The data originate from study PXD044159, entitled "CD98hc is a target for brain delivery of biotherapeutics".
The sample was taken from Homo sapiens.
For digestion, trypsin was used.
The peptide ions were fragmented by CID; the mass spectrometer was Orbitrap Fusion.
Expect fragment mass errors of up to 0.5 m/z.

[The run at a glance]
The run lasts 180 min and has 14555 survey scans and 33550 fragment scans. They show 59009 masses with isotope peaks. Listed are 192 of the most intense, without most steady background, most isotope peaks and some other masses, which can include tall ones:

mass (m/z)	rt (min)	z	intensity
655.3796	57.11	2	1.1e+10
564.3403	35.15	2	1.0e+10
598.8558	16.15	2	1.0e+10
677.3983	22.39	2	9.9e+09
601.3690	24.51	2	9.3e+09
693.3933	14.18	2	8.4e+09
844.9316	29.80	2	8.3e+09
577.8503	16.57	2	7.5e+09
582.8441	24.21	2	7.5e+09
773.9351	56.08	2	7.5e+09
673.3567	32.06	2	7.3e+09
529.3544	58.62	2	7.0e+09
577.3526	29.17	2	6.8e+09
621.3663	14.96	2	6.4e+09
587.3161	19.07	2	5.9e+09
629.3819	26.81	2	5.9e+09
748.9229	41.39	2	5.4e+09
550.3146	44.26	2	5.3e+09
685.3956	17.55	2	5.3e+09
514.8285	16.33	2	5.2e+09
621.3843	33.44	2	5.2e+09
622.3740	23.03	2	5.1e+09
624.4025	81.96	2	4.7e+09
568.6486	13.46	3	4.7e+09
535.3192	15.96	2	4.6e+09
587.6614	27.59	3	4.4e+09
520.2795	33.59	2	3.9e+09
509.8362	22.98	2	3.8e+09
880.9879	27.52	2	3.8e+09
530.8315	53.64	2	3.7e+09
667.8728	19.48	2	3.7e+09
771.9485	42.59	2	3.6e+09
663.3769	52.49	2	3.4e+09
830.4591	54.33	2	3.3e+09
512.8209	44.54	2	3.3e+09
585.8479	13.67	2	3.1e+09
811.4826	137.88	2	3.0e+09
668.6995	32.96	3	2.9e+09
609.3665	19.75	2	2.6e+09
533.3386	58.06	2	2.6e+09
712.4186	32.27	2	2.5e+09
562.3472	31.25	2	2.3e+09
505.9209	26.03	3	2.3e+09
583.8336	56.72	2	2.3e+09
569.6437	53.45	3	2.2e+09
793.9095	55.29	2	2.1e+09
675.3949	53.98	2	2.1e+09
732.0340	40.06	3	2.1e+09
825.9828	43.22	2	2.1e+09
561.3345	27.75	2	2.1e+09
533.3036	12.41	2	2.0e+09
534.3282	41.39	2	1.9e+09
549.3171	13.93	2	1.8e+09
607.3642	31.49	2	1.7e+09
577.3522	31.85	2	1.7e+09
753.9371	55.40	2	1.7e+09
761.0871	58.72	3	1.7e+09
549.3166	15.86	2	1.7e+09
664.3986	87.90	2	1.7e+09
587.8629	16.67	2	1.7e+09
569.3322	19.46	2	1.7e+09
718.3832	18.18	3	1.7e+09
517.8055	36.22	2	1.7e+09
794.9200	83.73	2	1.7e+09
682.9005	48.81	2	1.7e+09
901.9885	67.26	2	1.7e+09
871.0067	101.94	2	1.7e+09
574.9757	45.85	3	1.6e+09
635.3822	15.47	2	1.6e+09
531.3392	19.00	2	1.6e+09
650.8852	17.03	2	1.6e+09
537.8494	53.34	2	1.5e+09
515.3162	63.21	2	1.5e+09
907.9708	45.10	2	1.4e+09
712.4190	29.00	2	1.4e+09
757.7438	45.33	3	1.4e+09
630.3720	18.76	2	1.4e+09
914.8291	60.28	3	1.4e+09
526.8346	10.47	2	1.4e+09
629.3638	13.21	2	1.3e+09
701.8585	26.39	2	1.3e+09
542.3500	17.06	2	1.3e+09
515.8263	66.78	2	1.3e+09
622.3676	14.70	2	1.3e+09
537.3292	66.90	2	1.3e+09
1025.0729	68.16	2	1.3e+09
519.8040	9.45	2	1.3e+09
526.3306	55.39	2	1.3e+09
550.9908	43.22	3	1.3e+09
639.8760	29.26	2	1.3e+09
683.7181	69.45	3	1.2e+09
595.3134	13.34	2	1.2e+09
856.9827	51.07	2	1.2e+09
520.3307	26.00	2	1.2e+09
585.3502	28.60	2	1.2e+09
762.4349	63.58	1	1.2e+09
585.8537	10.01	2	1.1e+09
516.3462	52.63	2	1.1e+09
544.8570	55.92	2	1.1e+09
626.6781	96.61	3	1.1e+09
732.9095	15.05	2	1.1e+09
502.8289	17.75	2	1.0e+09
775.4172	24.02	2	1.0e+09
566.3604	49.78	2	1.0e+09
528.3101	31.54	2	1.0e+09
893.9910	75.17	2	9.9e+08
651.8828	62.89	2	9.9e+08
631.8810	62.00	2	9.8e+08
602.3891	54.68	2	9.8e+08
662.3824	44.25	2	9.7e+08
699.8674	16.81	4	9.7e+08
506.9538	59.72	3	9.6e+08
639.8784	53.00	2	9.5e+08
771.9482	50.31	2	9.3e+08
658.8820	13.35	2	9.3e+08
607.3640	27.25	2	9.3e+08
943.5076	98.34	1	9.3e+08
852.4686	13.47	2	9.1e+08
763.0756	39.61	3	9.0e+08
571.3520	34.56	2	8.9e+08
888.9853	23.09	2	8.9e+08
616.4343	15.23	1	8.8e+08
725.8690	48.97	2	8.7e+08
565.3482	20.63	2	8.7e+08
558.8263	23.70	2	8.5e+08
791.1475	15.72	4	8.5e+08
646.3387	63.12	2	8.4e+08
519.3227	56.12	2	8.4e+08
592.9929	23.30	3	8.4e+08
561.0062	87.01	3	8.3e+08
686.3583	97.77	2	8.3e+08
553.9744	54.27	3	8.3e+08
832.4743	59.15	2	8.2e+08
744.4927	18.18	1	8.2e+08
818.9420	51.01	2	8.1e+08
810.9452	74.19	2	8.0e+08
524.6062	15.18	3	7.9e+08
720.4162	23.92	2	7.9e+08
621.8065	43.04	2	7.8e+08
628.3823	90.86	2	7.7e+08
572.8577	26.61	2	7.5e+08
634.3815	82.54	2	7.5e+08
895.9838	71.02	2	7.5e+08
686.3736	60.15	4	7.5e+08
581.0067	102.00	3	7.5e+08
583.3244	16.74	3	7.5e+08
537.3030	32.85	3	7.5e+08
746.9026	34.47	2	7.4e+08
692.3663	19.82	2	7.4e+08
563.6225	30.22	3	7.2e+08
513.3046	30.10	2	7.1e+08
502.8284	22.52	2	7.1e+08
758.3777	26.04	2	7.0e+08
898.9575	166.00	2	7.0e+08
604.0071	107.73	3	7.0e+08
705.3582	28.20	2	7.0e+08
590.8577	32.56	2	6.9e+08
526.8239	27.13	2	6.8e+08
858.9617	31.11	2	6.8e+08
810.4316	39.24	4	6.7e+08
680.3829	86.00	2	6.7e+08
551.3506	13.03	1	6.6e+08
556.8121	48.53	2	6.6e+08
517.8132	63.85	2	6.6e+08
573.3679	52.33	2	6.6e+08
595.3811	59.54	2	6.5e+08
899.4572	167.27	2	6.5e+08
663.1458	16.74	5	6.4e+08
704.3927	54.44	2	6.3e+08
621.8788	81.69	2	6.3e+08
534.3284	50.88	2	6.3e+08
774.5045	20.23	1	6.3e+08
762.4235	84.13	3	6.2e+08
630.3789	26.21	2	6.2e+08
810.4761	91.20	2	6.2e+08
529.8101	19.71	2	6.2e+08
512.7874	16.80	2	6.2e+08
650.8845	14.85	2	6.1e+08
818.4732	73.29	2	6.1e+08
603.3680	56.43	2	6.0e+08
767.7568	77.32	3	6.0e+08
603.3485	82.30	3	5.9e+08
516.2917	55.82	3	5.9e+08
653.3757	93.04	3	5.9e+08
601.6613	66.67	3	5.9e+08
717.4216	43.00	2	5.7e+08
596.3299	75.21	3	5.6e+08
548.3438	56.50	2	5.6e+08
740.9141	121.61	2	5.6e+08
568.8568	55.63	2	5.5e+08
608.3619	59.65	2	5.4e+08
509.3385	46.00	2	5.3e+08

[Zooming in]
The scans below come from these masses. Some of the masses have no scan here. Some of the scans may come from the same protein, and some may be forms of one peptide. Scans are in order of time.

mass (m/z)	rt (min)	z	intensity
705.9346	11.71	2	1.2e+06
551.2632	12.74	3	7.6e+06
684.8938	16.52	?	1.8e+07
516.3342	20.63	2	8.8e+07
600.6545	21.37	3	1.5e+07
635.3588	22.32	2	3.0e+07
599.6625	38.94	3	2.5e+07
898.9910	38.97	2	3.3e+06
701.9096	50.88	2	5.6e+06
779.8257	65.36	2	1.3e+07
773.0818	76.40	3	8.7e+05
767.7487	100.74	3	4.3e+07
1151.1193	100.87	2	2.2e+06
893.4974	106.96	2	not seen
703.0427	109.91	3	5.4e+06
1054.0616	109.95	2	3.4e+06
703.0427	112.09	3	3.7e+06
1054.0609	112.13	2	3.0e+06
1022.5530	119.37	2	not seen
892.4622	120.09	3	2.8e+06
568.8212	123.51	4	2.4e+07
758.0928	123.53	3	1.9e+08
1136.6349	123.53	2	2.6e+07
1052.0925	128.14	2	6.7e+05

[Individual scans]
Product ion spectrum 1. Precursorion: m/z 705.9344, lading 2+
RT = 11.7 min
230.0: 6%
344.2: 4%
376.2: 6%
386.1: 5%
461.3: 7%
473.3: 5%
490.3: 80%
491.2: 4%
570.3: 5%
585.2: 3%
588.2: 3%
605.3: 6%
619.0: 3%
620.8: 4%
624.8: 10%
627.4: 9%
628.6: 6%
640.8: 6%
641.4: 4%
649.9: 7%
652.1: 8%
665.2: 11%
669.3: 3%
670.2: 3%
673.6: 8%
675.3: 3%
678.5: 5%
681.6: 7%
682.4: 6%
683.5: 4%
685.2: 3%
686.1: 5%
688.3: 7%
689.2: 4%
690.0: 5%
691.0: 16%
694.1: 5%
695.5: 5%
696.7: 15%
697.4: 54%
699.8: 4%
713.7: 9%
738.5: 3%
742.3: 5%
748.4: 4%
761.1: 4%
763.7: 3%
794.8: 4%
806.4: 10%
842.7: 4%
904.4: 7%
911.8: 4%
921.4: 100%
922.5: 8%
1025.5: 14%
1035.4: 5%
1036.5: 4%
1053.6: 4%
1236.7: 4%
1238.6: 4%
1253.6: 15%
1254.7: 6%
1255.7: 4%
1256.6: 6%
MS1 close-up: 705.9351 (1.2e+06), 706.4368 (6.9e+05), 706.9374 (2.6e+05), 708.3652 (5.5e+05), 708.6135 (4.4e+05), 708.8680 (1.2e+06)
Top candidate: (+229.16)-RAIVHDNK(+229.16), very strong
From: Filamin-B (FLNB, O75369)
What each peak is: b6 = 921.4, y2 = 490.3, precursor-H2O^2 = 696.7, y7 = 1025.5, b5 = 806.4, b6 13C = 922.5, b6-NH3 = 904.4, y1 = 376.2, y3 = 605.3, y4 = 742.3, b1 = 386.1, b7 = 1035.4, b3 = 570.3, y2 13C = 491.2, a4 = 641.4, b4 = 669.3, y3-NH3 = 588.2

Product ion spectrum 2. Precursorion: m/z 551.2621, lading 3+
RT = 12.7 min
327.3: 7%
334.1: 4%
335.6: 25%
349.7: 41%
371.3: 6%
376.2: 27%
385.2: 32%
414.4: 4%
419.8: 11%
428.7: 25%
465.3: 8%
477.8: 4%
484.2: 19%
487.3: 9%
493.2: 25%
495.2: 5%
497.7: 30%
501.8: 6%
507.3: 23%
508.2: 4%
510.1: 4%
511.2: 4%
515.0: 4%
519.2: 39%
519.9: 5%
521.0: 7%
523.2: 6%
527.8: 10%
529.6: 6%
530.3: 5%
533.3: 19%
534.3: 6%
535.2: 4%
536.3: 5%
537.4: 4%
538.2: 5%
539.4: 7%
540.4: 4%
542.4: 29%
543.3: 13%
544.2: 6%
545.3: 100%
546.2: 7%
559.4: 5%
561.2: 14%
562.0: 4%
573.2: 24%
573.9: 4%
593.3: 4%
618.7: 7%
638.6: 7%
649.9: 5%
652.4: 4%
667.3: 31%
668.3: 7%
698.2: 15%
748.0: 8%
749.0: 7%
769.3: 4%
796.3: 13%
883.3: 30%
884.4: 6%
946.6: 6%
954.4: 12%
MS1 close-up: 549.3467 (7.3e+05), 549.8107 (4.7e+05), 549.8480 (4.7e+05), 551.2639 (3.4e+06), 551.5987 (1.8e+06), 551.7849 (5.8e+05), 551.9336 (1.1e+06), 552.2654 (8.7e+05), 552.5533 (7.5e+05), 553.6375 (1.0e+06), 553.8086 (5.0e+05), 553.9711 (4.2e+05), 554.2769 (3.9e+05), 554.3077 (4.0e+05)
Top candidate: (+229.16)-C(+57.02)NGHASEC(+57.02)MK(+229.16), very strong
From: Laminin subunit gamma-1 (LAMC1, P11047)
What each peak is: precursor-H2O^3 = 545.3, b4^2 = 349.7, b5^2 = 385.2, y3 = 667.3, y5 = 883.3, y1 = 376.2, b6^2 = 428.7, b7^2 = 493.2, b8^2 = 573.2, y2 = 507.3, b7-H2O^2 = 484.2, a3 = 533.3, b4 = 698.2, b3 = 561.2, y4 = 796.3, y6 = 954.4, b6-H2O^2 = 419.8, y3 13C = 668.3, y5 13C = 884.4, y6^2 = 477.8, y2 13C = 508.2, b5 = 769.3

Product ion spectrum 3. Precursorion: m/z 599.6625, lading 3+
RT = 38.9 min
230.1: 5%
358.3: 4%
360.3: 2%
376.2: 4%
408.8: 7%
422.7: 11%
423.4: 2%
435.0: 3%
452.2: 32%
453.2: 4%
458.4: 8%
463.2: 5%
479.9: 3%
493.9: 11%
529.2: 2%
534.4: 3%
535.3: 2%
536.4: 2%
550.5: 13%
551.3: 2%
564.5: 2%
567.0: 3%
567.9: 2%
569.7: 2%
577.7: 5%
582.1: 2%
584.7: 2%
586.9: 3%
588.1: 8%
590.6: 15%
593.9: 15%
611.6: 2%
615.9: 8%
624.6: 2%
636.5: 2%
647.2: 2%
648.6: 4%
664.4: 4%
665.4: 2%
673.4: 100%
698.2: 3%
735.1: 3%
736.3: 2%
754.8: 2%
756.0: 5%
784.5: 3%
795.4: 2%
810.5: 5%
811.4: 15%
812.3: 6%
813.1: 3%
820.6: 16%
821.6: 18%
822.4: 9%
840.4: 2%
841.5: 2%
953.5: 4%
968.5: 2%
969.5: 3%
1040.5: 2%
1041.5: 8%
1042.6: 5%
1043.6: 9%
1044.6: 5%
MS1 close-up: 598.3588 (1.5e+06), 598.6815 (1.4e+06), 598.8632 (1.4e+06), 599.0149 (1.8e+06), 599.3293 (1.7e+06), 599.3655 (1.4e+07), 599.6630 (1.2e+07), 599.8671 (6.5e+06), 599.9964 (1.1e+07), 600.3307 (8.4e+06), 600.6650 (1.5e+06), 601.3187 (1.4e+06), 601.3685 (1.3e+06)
Top candidate: (+229.16)-K(+229.16)QEAAIMDYNR, very strong
From: Laminin subunit gamma-1 (LAMC1, P11047)
What each peak is: b8^2 = 673.4, y3 = 452.2, precursor-H2O^3 = 593.9, y6 = 811.4, b6^2 = 550.5, b3^2 = 422.7, b5^2 = 493.9, b4^2 = 458.4, b7^2 = 615.9, y6 13C = 812.3, b2^2 = 358.3, y8 = 953.5, y3 13C = 453.2, y5 = 698.2

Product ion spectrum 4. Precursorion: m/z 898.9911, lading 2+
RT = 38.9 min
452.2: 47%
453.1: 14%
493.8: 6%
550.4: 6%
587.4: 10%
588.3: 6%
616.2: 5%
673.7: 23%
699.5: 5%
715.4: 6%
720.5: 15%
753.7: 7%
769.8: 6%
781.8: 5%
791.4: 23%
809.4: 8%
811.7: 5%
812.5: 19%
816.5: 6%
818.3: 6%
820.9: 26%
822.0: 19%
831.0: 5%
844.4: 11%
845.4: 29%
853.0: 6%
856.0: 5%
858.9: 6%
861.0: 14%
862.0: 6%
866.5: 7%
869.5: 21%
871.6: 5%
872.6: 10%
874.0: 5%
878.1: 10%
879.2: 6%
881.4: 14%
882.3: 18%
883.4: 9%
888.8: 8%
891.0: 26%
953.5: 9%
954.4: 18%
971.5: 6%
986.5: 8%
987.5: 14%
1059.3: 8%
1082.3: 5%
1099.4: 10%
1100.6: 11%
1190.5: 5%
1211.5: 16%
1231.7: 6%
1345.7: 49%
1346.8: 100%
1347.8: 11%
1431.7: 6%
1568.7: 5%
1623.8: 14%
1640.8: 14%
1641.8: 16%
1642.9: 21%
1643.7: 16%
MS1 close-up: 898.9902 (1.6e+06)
Top candidate: (+229.16)-K(+229.16)QEAAIMDYNR, very strong
From: Laminin subunit gamma-1 (LAMC1, P11047)
What each peak is: b8 = 1345.7, y3 = 452.2, y7 = 882.3, y3 13C = 453.1, b3 = 844.4, b6 = 1099.4, b1 = 587.4, y7 13C = 883.4, y8 = 953.5, b5 = 986.5, b2 = 715.4, a3 = 816.5, y9 = 1082.3

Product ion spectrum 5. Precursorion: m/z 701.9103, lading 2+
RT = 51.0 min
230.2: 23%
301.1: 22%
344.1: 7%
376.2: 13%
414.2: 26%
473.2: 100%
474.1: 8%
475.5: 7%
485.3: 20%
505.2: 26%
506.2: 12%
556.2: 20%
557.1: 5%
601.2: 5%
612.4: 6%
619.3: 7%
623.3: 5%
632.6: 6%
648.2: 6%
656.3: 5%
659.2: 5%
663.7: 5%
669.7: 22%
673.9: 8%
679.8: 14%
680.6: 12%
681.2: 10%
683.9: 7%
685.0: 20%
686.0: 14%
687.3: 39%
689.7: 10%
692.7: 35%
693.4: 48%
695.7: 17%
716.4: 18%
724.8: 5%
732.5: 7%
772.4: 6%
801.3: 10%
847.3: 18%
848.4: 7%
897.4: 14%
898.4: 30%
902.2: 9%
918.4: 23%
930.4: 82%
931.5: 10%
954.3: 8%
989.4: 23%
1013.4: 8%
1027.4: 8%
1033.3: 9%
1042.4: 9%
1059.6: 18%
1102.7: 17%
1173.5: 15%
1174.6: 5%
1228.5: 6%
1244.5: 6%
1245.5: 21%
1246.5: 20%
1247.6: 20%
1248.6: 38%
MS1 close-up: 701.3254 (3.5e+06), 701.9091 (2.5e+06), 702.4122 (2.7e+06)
Top candidate: (+229.16)-AIAAMNEPK(+229.16), very strong
From: Heterochromatin protein 1-binding protein 3 (HP1BP3, Q5SSJ5)
What each peak is: y2 = 473.2, b7 = 930.4, b5 = 687.3, precursor-H2O^2 = 692.7, b2 = 414.2, y6 = 918.4, y7 = 989.4, b1 = 301.1, b3 = 485.3, b4 = 556.2, y5 = 847.3, y4 = 716.4, y1 = 376.2, b7 13C = 931.5, b6 = 801.3, b8 = 1027.4, y2 13C = 474.1, y5 13C = 848.4, b4 13C = 557.1, a5 = 659.2

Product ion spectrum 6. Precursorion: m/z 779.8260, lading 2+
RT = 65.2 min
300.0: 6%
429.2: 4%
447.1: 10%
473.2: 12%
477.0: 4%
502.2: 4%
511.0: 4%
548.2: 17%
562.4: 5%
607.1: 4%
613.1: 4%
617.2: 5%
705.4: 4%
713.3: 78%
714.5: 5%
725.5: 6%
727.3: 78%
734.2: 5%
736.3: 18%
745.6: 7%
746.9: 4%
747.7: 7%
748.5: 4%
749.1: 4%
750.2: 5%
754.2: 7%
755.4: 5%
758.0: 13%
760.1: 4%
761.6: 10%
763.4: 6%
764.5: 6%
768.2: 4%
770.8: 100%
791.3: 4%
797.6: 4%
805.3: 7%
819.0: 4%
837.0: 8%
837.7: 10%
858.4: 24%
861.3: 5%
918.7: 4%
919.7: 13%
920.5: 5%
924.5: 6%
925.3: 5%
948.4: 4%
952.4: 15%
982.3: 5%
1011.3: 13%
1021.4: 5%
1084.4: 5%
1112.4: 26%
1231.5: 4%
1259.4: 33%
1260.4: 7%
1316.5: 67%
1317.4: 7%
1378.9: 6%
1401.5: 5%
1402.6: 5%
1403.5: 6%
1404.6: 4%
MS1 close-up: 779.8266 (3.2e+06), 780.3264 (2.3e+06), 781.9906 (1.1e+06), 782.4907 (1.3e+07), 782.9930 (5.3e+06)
Top candidate: (+229.16)-GC(+57.02)TPC(+57.02)FC(+57.02)FGHS, very strong
From: Laminin subunit gamma-1 (LAMC1, P11047)
What each peak is: precursor-H2O^2 = 770.8, b10^2 = 727.3, b9 = 1316.5, b8 = 1259.4, y9 or b7 = 1112.4, y6-H2O = 736.3, b3 = 548.2, b6 = 952.4, y8 = 1011.3, y4 or b2 = 447.1, b9 13C = 1317.4, b8 13C = 1260.4, y6 = 754.2, b5 = 805.3, y3 = 300.0, a4 = 617.2, a7 = 1084.4, y5 = 607.1

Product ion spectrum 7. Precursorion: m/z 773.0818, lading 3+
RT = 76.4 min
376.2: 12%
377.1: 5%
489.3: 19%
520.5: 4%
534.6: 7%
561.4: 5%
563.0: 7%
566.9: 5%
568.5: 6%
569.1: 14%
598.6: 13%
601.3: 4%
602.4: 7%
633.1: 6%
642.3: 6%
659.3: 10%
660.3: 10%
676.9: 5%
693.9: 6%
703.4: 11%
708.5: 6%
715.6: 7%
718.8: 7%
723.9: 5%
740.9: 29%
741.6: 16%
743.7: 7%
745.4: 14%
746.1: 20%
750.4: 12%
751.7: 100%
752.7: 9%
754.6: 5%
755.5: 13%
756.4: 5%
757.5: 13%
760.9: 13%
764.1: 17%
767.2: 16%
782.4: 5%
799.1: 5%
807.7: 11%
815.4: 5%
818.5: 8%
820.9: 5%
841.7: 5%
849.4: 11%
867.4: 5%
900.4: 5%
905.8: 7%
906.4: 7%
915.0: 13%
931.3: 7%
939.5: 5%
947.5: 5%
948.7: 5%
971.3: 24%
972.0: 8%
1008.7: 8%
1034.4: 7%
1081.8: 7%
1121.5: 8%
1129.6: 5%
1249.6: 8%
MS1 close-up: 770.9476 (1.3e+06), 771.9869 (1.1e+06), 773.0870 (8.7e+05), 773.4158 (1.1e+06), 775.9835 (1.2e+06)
Top candidate: (+229.16)-M(+15.99)PFPVNHGASSEDTLLK(+229.16), very strong
From: Ubiquitin carboxyl-terminal hydrolase isozyme L1 (UCHL1, P09936)
What each peak is: y16^2 or b16^2 = 971.3, y2 = 489.3, precursor-H2O^3 = 767.2, b9^2 = 598.6, b15^2 = 915.0, b12^2 = 750.4, y1 = 376.2, b13^2 = 807.7, b14-H2O^2 or y14^2 = 849.4, y4 = 703.4, y5 = 818.5, y8 = 1121.5, y10 = 1249.6, y7 = 1034.4, y3 = 602.4, b6 = 931.3, y11^2 = 693.9, y8^2 = 561.4, y6 = 947.5

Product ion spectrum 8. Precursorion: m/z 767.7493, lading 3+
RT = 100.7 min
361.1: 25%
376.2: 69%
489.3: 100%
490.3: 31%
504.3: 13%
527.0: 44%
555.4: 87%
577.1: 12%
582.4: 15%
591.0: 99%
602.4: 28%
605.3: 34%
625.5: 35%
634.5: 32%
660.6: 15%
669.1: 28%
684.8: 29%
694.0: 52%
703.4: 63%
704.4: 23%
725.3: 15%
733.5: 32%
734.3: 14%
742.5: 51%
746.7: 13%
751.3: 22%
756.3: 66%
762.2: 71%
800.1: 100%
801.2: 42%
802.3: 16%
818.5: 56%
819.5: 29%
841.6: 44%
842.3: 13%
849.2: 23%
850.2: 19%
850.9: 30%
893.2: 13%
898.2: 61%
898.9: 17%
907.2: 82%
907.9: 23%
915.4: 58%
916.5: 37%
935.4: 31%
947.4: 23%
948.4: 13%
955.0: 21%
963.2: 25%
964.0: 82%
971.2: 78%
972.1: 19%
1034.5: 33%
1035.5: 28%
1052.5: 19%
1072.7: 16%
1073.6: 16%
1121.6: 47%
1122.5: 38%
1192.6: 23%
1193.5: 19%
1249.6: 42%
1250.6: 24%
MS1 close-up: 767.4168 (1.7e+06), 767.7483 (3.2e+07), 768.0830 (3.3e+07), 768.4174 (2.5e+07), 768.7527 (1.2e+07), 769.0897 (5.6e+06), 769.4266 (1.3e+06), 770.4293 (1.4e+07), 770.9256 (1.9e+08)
Against scan 7, this peptide measures about 16.00 Da lighter. The peaks in common include scan 7's y3, y4, y5, y6, y7, y8, y10 and y11^2. Moved by the same mass, divided by the ion's charge: that scan's b6 to 915.4, b9^2 to 591.0, b12^2 to 742.5, b13^2 to 800.1, b15^2 to 907.2.
Top candidate: (+229.16)-MPFPVNHGASSEDTLLK(+229.16), very strong
From: Ubiquitin carboxyl-terminal hydrolase isozyme L1 (UCHL1, P09936)
What each peak is: b13^2 = 800.1, y2 = 489.3, b9^2 = 591.0, b8^2 = 555.4, b15^2 = 907.2, y16^2 = 971.2, y1 = 376.2, y4 = 703.4, b6 = 915.4, y5 = 818.5, y11^2 = 694.0, b12^2 = 742.5, y8 = 1121.6, b7^2 = 527.0, y10 = 1249.6, y8 13C = 1122.5, b6 13C = 916.5, y10^2 = 625.5, b3 = 605.3, y7 = 1034.5, b10^2 = 634.5, y2 13C = 490.3, y5 13C = 819.5, y11-H2O^2 = 684.8, y3 = 602.4, b1 = 361.1, y10 13C = 1250.6, y4 13C = 704.4, y6 = 947.4, y9 = 1192.6, y14^2 = 849.2, y12^2 = 751.3, b7 = 1052.5, y9 13C = 1193.5, y6 13C = 948.4

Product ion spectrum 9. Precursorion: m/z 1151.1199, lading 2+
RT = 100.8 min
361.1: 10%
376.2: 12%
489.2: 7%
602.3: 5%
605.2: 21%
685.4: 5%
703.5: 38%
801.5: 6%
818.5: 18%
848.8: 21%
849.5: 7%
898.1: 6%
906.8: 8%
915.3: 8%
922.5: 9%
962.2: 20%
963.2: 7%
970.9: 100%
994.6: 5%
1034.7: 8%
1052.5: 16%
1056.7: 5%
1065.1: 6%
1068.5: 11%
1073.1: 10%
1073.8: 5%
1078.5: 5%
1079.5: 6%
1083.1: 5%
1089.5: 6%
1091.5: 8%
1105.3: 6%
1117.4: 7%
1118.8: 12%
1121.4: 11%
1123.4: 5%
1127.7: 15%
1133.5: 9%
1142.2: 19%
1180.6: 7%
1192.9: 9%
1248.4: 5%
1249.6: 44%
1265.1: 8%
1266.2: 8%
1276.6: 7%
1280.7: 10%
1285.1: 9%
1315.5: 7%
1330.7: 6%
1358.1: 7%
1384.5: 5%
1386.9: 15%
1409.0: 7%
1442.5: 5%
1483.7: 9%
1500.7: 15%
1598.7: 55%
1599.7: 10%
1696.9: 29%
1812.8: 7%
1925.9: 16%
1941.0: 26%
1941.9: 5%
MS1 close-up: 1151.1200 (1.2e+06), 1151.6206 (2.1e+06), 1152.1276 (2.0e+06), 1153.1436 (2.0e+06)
The same neutral mass as scan 8, at another charge and at about the same time. Shared peaks include that scan's y3, y4, y5, y7, y8, y10, y14^2 and y16^2.
Top candidate: (+229.16)-MPFPVNHGASSEDTLLK(+229.16), very strong
From: Ubiquitin carboxyl-terminal hydrolase isozyme L1 (UCHL1, P09936)
What each peak is: y16^2 = 970.9, b13 = 1598.7, y10 = 1249.6, y4 = 703.5, y14 = 1696.9, y16 = 1941.0, b3 = 605.2, y14^2 = 848.8, y16-H2O^2 = 962.2, precursor-H2O^2 = 1142.2, y5 = 818.5, b7 = 1052.5, b16 = 1925.9, y12 = 1500.7, y11 = 1386.9, y1 = 376.2, y8 = 1121.4, b1 = 361.1, b13 13C = 1599.7, b12 = 1483.7, y15^2 = 922.5, b6 = 915.3, b8-H2O = 1091.5, y7 = 1034.7, b15 = 1812.8, y2 = 489.2, b9 = 1180.6, y16 13C = 1941.9, y3 = 602.3

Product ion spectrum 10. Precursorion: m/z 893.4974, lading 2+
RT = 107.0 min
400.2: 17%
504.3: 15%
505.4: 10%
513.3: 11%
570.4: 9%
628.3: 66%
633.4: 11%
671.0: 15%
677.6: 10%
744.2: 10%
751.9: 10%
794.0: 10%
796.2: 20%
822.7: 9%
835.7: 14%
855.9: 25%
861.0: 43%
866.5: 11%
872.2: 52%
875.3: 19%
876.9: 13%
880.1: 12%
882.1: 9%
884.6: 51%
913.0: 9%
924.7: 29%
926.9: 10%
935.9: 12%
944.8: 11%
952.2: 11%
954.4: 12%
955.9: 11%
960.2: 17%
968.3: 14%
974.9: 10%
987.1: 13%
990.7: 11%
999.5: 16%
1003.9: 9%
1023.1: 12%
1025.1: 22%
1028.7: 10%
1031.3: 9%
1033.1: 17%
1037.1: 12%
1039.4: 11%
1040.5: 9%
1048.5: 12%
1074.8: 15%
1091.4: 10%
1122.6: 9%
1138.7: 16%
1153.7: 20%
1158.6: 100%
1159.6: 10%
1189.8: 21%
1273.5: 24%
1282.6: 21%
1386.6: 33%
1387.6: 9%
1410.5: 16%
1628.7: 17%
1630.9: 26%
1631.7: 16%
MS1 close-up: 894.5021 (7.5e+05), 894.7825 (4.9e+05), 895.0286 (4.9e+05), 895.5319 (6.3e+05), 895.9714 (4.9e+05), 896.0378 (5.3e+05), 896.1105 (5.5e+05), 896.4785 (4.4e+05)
Top candidate: (+229.16)-GIIDSFYQEQK(+229.16), strong
From: Long-chain-fatty-acid--CoA ligase ACSBG1 (ACSBG1, Q96GR2)
What each peak is: y7 = 1158.6, b4 = 628.3, precursor-H2O^2 = 884.6, y9 = 1386.6, y8 = 1273.5, b9 = 1282.6, b8 = 1153.7, b2 = 400.2, b10 = 1410.5, y2 = 504.3, y3 = 633.4, b3 = 513.3, y7 13C = 1159.6, y9 13C = 1387.6

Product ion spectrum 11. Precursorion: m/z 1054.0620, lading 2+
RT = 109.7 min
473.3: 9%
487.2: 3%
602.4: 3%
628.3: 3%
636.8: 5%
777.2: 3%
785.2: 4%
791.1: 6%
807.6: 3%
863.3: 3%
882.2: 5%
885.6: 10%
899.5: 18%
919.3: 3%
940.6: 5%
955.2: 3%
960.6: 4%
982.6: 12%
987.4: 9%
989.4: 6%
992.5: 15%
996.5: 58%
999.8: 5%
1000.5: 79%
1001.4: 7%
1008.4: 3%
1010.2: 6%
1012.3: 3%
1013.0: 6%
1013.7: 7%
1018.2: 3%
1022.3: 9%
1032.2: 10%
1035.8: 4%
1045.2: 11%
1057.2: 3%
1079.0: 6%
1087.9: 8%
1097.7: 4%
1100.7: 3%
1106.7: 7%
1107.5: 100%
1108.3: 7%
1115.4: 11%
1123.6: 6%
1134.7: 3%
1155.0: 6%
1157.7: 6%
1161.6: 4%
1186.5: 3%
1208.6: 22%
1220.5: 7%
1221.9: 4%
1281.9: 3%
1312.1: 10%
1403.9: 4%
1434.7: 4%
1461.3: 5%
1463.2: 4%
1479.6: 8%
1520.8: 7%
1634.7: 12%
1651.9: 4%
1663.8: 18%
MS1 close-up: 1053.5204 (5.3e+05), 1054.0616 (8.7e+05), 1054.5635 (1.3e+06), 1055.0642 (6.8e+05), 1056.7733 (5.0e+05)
Top candidate: (+229.16)-TLPSGC(+57.02)FN(+0.98)TPSIEK(+229.16)P, very strong
From: Laminin subunit gamma-1 (LAMC1, P11047)
What each peak is: b8 = 1107.5, y7 = 1000.5, b14^2 = 996.5, b9 = 1208.6, y6 = 899.5, y13 = 1663.8, b7 = 992.5, y7-H2O = 982.6, b13 = 1634.7, precursor-H2O^2 = 1045.2, y8 = 1115.4, y2 = 473.3, y11 = 1479.6, y7 13C = 1001.4, b4 = 628.3, y3 = 602.4

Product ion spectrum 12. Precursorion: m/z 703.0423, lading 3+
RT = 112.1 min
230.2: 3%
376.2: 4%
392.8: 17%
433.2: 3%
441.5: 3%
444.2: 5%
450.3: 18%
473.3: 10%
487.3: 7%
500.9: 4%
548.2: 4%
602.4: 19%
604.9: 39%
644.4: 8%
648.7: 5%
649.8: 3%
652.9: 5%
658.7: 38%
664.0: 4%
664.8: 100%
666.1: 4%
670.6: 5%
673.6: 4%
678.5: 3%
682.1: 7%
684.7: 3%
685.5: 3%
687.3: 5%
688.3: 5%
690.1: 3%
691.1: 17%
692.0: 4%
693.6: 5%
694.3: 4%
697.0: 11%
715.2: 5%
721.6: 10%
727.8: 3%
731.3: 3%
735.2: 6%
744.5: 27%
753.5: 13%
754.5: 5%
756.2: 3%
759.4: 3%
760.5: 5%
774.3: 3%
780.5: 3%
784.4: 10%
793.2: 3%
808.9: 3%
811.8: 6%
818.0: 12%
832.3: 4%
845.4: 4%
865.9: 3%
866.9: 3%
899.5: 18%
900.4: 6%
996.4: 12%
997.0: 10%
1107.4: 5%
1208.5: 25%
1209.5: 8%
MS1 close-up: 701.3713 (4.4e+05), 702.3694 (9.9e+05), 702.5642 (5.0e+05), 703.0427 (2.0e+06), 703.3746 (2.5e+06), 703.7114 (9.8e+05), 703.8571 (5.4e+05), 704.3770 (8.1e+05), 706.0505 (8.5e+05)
Same neutral mass as scan 11, at another charge, but 2 min later. Recurring here: that scan's b8, b9, b14^2, y2, y3 and y6.
Top candidate: (+229.16)-TLPSGC(+57.02)FN(+0.98)TPSIEK(+229.16)P, strong
From: Laminin subunit gamma-1 (LAMC1, P11047)
What each peak is: b9^2 = 604.9, b12-H2O^2 = 744.5, b9 = 1208.5, y3 = 602.4, y6^2 = 450.3, y6 = 899.5, b12^2 = 753.5, b13^2 = 818.0, b14^2 = 996.4, y2 = 473.3, b9 13C = 1209.5, y6 13C = 900.4, b2 = 444.2, b8 = 1107.4, b6 = 845.4, y7^2 = 500.9, y13^2 = 832.3

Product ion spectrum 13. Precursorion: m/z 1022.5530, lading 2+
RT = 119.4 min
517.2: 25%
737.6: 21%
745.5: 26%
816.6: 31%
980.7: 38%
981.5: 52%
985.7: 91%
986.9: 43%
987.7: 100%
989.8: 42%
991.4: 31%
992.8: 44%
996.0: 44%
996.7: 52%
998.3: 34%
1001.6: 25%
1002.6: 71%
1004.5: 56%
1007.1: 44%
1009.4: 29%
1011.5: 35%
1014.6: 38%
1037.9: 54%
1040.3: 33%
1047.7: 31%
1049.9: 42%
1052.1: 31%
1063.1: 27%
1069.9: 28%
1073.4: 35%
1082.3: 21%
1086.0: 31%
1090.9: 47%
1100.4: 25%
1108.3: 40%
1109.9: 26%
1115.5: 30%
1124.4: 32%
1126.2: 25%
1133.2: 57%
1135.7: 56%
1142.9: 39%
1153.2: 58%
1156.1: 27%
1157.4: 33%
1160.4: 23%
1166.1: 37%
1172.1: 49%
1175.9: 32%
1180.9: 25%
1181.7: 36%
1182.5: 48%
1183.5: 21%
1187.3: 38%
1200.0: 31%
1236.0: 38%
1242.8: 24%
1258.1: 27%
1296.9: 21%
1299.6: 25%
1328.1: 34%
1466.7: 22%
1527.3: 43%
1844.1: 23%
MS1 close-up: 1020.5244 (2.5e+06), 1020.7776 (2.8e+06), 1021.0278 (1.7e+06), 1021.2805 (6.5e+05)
Top candidate: (+229.16)-TDAVEALTALNHYQIR, strong
From: Heterogeneous nuclear ribonucleoprotein L-like (HNRNPLL, Q8WVV9)
What each peak is: y8 = 1014.6, b6 = 816.6, y9 = 1115.5, b5 = 745.5, b3 = 517.2, y11 = 1299.6

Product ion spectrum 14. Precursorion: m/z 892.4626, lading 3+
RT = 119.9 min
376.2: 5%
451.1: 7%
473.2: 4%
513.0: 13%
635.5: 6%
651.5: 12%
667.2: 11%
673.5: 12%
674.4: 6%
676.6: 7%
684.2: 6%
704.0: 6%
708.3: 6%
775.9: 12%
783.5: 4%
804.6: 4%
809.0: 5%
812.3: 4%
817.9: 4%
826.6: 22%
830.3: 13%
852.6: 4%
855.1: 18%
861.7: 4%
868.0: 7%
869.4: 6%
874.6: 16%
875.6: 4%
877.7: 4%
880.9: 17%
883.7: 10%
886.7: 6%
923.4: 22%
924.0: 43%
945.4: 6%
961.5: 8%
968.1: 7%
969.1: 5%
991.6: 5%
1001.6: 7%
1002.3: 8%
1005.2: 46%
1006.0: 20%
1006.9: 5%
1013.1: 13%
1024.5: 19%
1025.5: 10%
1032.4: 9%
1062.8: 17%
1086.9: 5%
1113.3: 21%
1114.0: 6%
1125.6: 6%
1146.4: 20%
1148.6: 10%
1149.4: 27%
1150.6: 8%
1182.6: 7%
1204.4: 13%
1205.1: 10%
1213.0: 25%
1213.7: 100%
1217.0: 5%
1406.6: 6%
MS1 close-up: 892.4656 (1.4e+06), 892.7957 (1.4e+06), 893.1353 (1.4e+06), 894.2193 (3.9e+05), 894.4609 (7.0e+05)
Top candidate: LHEATDYPWRPALTPFEFQK(+229.16), very strong
From: Laminin subunit gamma-1 (LAMC1, P11047)
What each peak is: y14^2 = 1005.2, y18^2 = 1213.0, y13^2 = 923.4, b14^2 = 826.6, y16^2 or b9 = 1113.3, y6 = 1024.5, y15^2 = 1062.8, y6^2 = 513.0, b17^2 = 1013.1, b7 = 830.3, b13^2 = 775.9, y3 = 651.5, b6 = 667.2, y17^2 = 1148.6, y6 13C = 1025.5, b19^2 = 1150.6, b4 = 451.1, y10^2 = 704.0, b10^2 = 635.5, y7 = 1125.6, y10 = 1406.6, y1 = 376.2, b7-H2O = 812.3

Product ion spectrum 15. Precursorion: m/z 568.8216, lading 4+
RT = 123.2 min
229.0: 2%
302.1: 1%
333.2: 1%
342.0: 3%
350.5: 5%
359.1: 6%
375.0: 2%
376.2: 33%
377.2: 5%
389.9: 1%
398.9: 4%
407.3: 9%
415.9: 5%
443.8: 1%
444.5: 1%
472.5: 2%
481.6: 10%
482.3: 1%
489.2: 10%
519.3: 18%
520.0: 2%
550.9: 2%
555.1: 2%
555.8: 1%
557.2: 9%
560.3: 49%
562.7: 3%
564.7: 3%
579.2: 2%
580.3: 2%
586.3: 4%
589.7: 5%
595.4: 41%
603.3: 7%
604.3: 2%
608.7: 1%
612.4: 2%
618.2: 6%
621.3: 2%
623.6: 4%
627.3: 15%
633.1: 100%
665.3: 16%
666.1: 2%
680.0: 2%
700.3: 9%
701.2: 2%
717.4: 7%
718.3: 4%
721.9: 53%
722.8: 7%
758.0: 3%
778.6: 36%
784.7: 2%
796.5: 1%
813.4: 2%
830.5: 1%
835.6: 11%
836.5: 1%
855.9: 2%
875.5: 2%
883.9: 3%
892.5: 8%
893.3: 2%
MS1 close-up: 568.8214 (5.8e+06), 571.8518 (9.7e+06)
Top candidate: (+229.16)-GRDTLQEANDILNNLK(+229.16), very strong
From: Laminin subunit gamma-1 (LAMC1, P11047)
What each peak is: b11^2 = 721.9, b12^2 = 778.6, y1 = 376.2, b10^2 = 665.3, b13^2 = 835.6, y2 = 489.2, y4-NH3 = 700.3, b14^2 = 892.5, y3 = 603.3, y4 = 717.4, y1 13C = 377.2, y5^2 = 415.9, y4 13C = 718.3, y3-NH3 = 586.3, y3 13C = 604.3, y4-NH3 13C = 701.2

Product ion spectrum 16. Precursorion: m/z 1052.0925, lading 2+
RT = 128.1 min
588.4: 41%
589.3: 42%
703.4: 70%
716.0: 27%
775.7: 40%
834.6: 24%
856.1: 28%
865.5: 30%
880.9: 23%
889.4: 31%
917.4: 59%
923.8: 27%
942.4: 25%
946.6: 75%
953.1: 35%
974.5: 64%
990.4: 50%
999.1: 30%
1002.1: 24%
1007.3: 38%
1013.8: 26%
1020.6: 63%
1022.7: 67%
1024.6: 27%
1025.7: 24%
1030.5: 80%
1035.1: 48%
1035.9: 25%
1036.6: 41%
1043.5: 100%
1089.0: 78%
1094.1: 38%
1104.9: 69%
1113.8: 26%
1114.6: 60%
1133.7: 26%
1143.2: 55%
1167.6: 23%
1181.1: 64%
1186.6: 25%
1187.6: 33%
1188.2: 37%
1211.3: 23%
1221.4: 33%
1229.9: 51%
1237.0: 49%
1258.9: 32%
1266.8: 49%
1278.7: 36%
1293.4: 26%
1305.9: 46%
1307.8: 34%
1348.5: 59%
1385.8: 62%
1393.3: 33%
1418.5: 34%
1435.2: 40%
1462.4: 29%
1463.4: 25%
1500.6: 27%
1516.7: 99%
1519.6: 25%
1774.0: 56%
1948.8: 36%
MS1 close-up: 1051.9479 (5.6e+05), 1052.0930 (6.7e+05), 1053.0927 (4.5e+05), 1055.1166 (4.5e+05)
Top candidate: (+229.16)-TPSNEMTPVTIDLVK(+229.16), strong
From: PAX3- and PAX7-binding protein 1 (PAXBP1, Q9Y5B6)
What each peak is: y4 = 703.4, y6 = 917.4, b7 = 990.4, y3 = 588.4, b6 = 889.4, y8 = 1113.8, b9 = 1186.6

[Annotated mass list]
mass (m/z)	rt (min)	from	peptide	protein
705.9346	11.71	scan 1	(+229.16)-RAIVHDNK(+229.16)	FLNB
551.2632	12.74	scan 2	(+229.16)-C(+57.02)NGHASEC(+57.02)MK(+229.16)	LAMC1
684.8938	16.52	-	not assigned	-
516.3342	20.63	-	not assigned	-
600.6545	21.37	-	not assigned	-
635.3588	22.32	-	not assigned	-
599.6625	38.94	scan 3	(+229.16)-K(+229.16)QEAAIMDYNR	LAMC1
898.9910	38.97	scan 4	(+229.16)-K(+229.16)QEAAIMDYNR	LAMC1
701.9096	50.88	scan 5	(+229.16)-AIAAMNEPK(+229.16)	HP1BP3
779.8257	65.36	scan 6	(+229.16)-GC(+57.02)TPC(+57.02)FC(+57.02)FGHS	LAMC1
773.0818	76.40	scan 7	(+229.16)-M(+15.99)PFPVNHGASSEDTLLK(+229.16)	UCHL1
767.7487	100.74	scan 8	(+229.16)-MPFPVNHGASSEDTLLK(+229.16)	UCHL1
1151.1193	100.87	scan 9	(+229.16)-MPFPVNHGASSEDTLLK(+229.16)	UCHL1
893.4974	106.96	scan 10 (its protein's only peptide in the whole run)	(+229.16)-GIIDSFYQEQK(+229.16)	ACSBG1 (rests on one peptide)
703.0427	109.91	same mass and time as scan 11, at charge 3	(+229.16)-TLPSGC(+57.02)FN(+0.98)TPSIEK(+229.16)P	LAMC1
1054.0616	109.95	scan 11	(+229.16)-TLPSGC(+57.02)FN(+0.98)TPSIEK(+229.16)P	LAMC1
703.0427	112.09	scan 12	(+229.16)-TLPSGC(+57.02)FN(+0.98)TPSIEK(+229.16)P	LAMC1
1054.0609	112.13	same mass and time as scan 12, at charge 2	(+229.16)-TLPSGC(+57.02)FN(+0.98)TPSIEK(+229.16)P	LAMC1
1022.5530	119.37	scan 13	(+229.16)-TDAVEALTALNHYQIR	HNRNPLL
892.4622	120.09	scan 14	LHEATDYPWRPALTPFEFQK(+229.16)	LAMC1
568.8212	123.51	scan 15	(+229.16)-GRDTLQEANDILNNLK(+229.16)	LAMC1
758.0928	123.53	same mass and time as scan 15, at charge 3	(+229.16)-GRDTLQEANDILNNLK(+229.16)	LAMC1
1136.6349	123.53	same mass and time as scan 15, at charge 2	(+229.16)-GRDTLQEANDILNNLK(+229.16)	LAMC1
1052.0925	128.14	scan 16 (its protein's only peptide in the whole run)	(+229.16)-TPSNEMTPVTIDLVK(+229.16)	PAXBP1 (rests on one peptide)

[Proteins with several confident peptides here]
- Scans 2, 3, 4, 6, 11, 12, 14 and 15: 6 peptides of Laminin subunit gamma-1 (LAMC1, P11047). These scans cover residues 288-297, 491-501, 627-646, 1356-1371, 1567-1577 and 1595-1609 of its 1609 residues.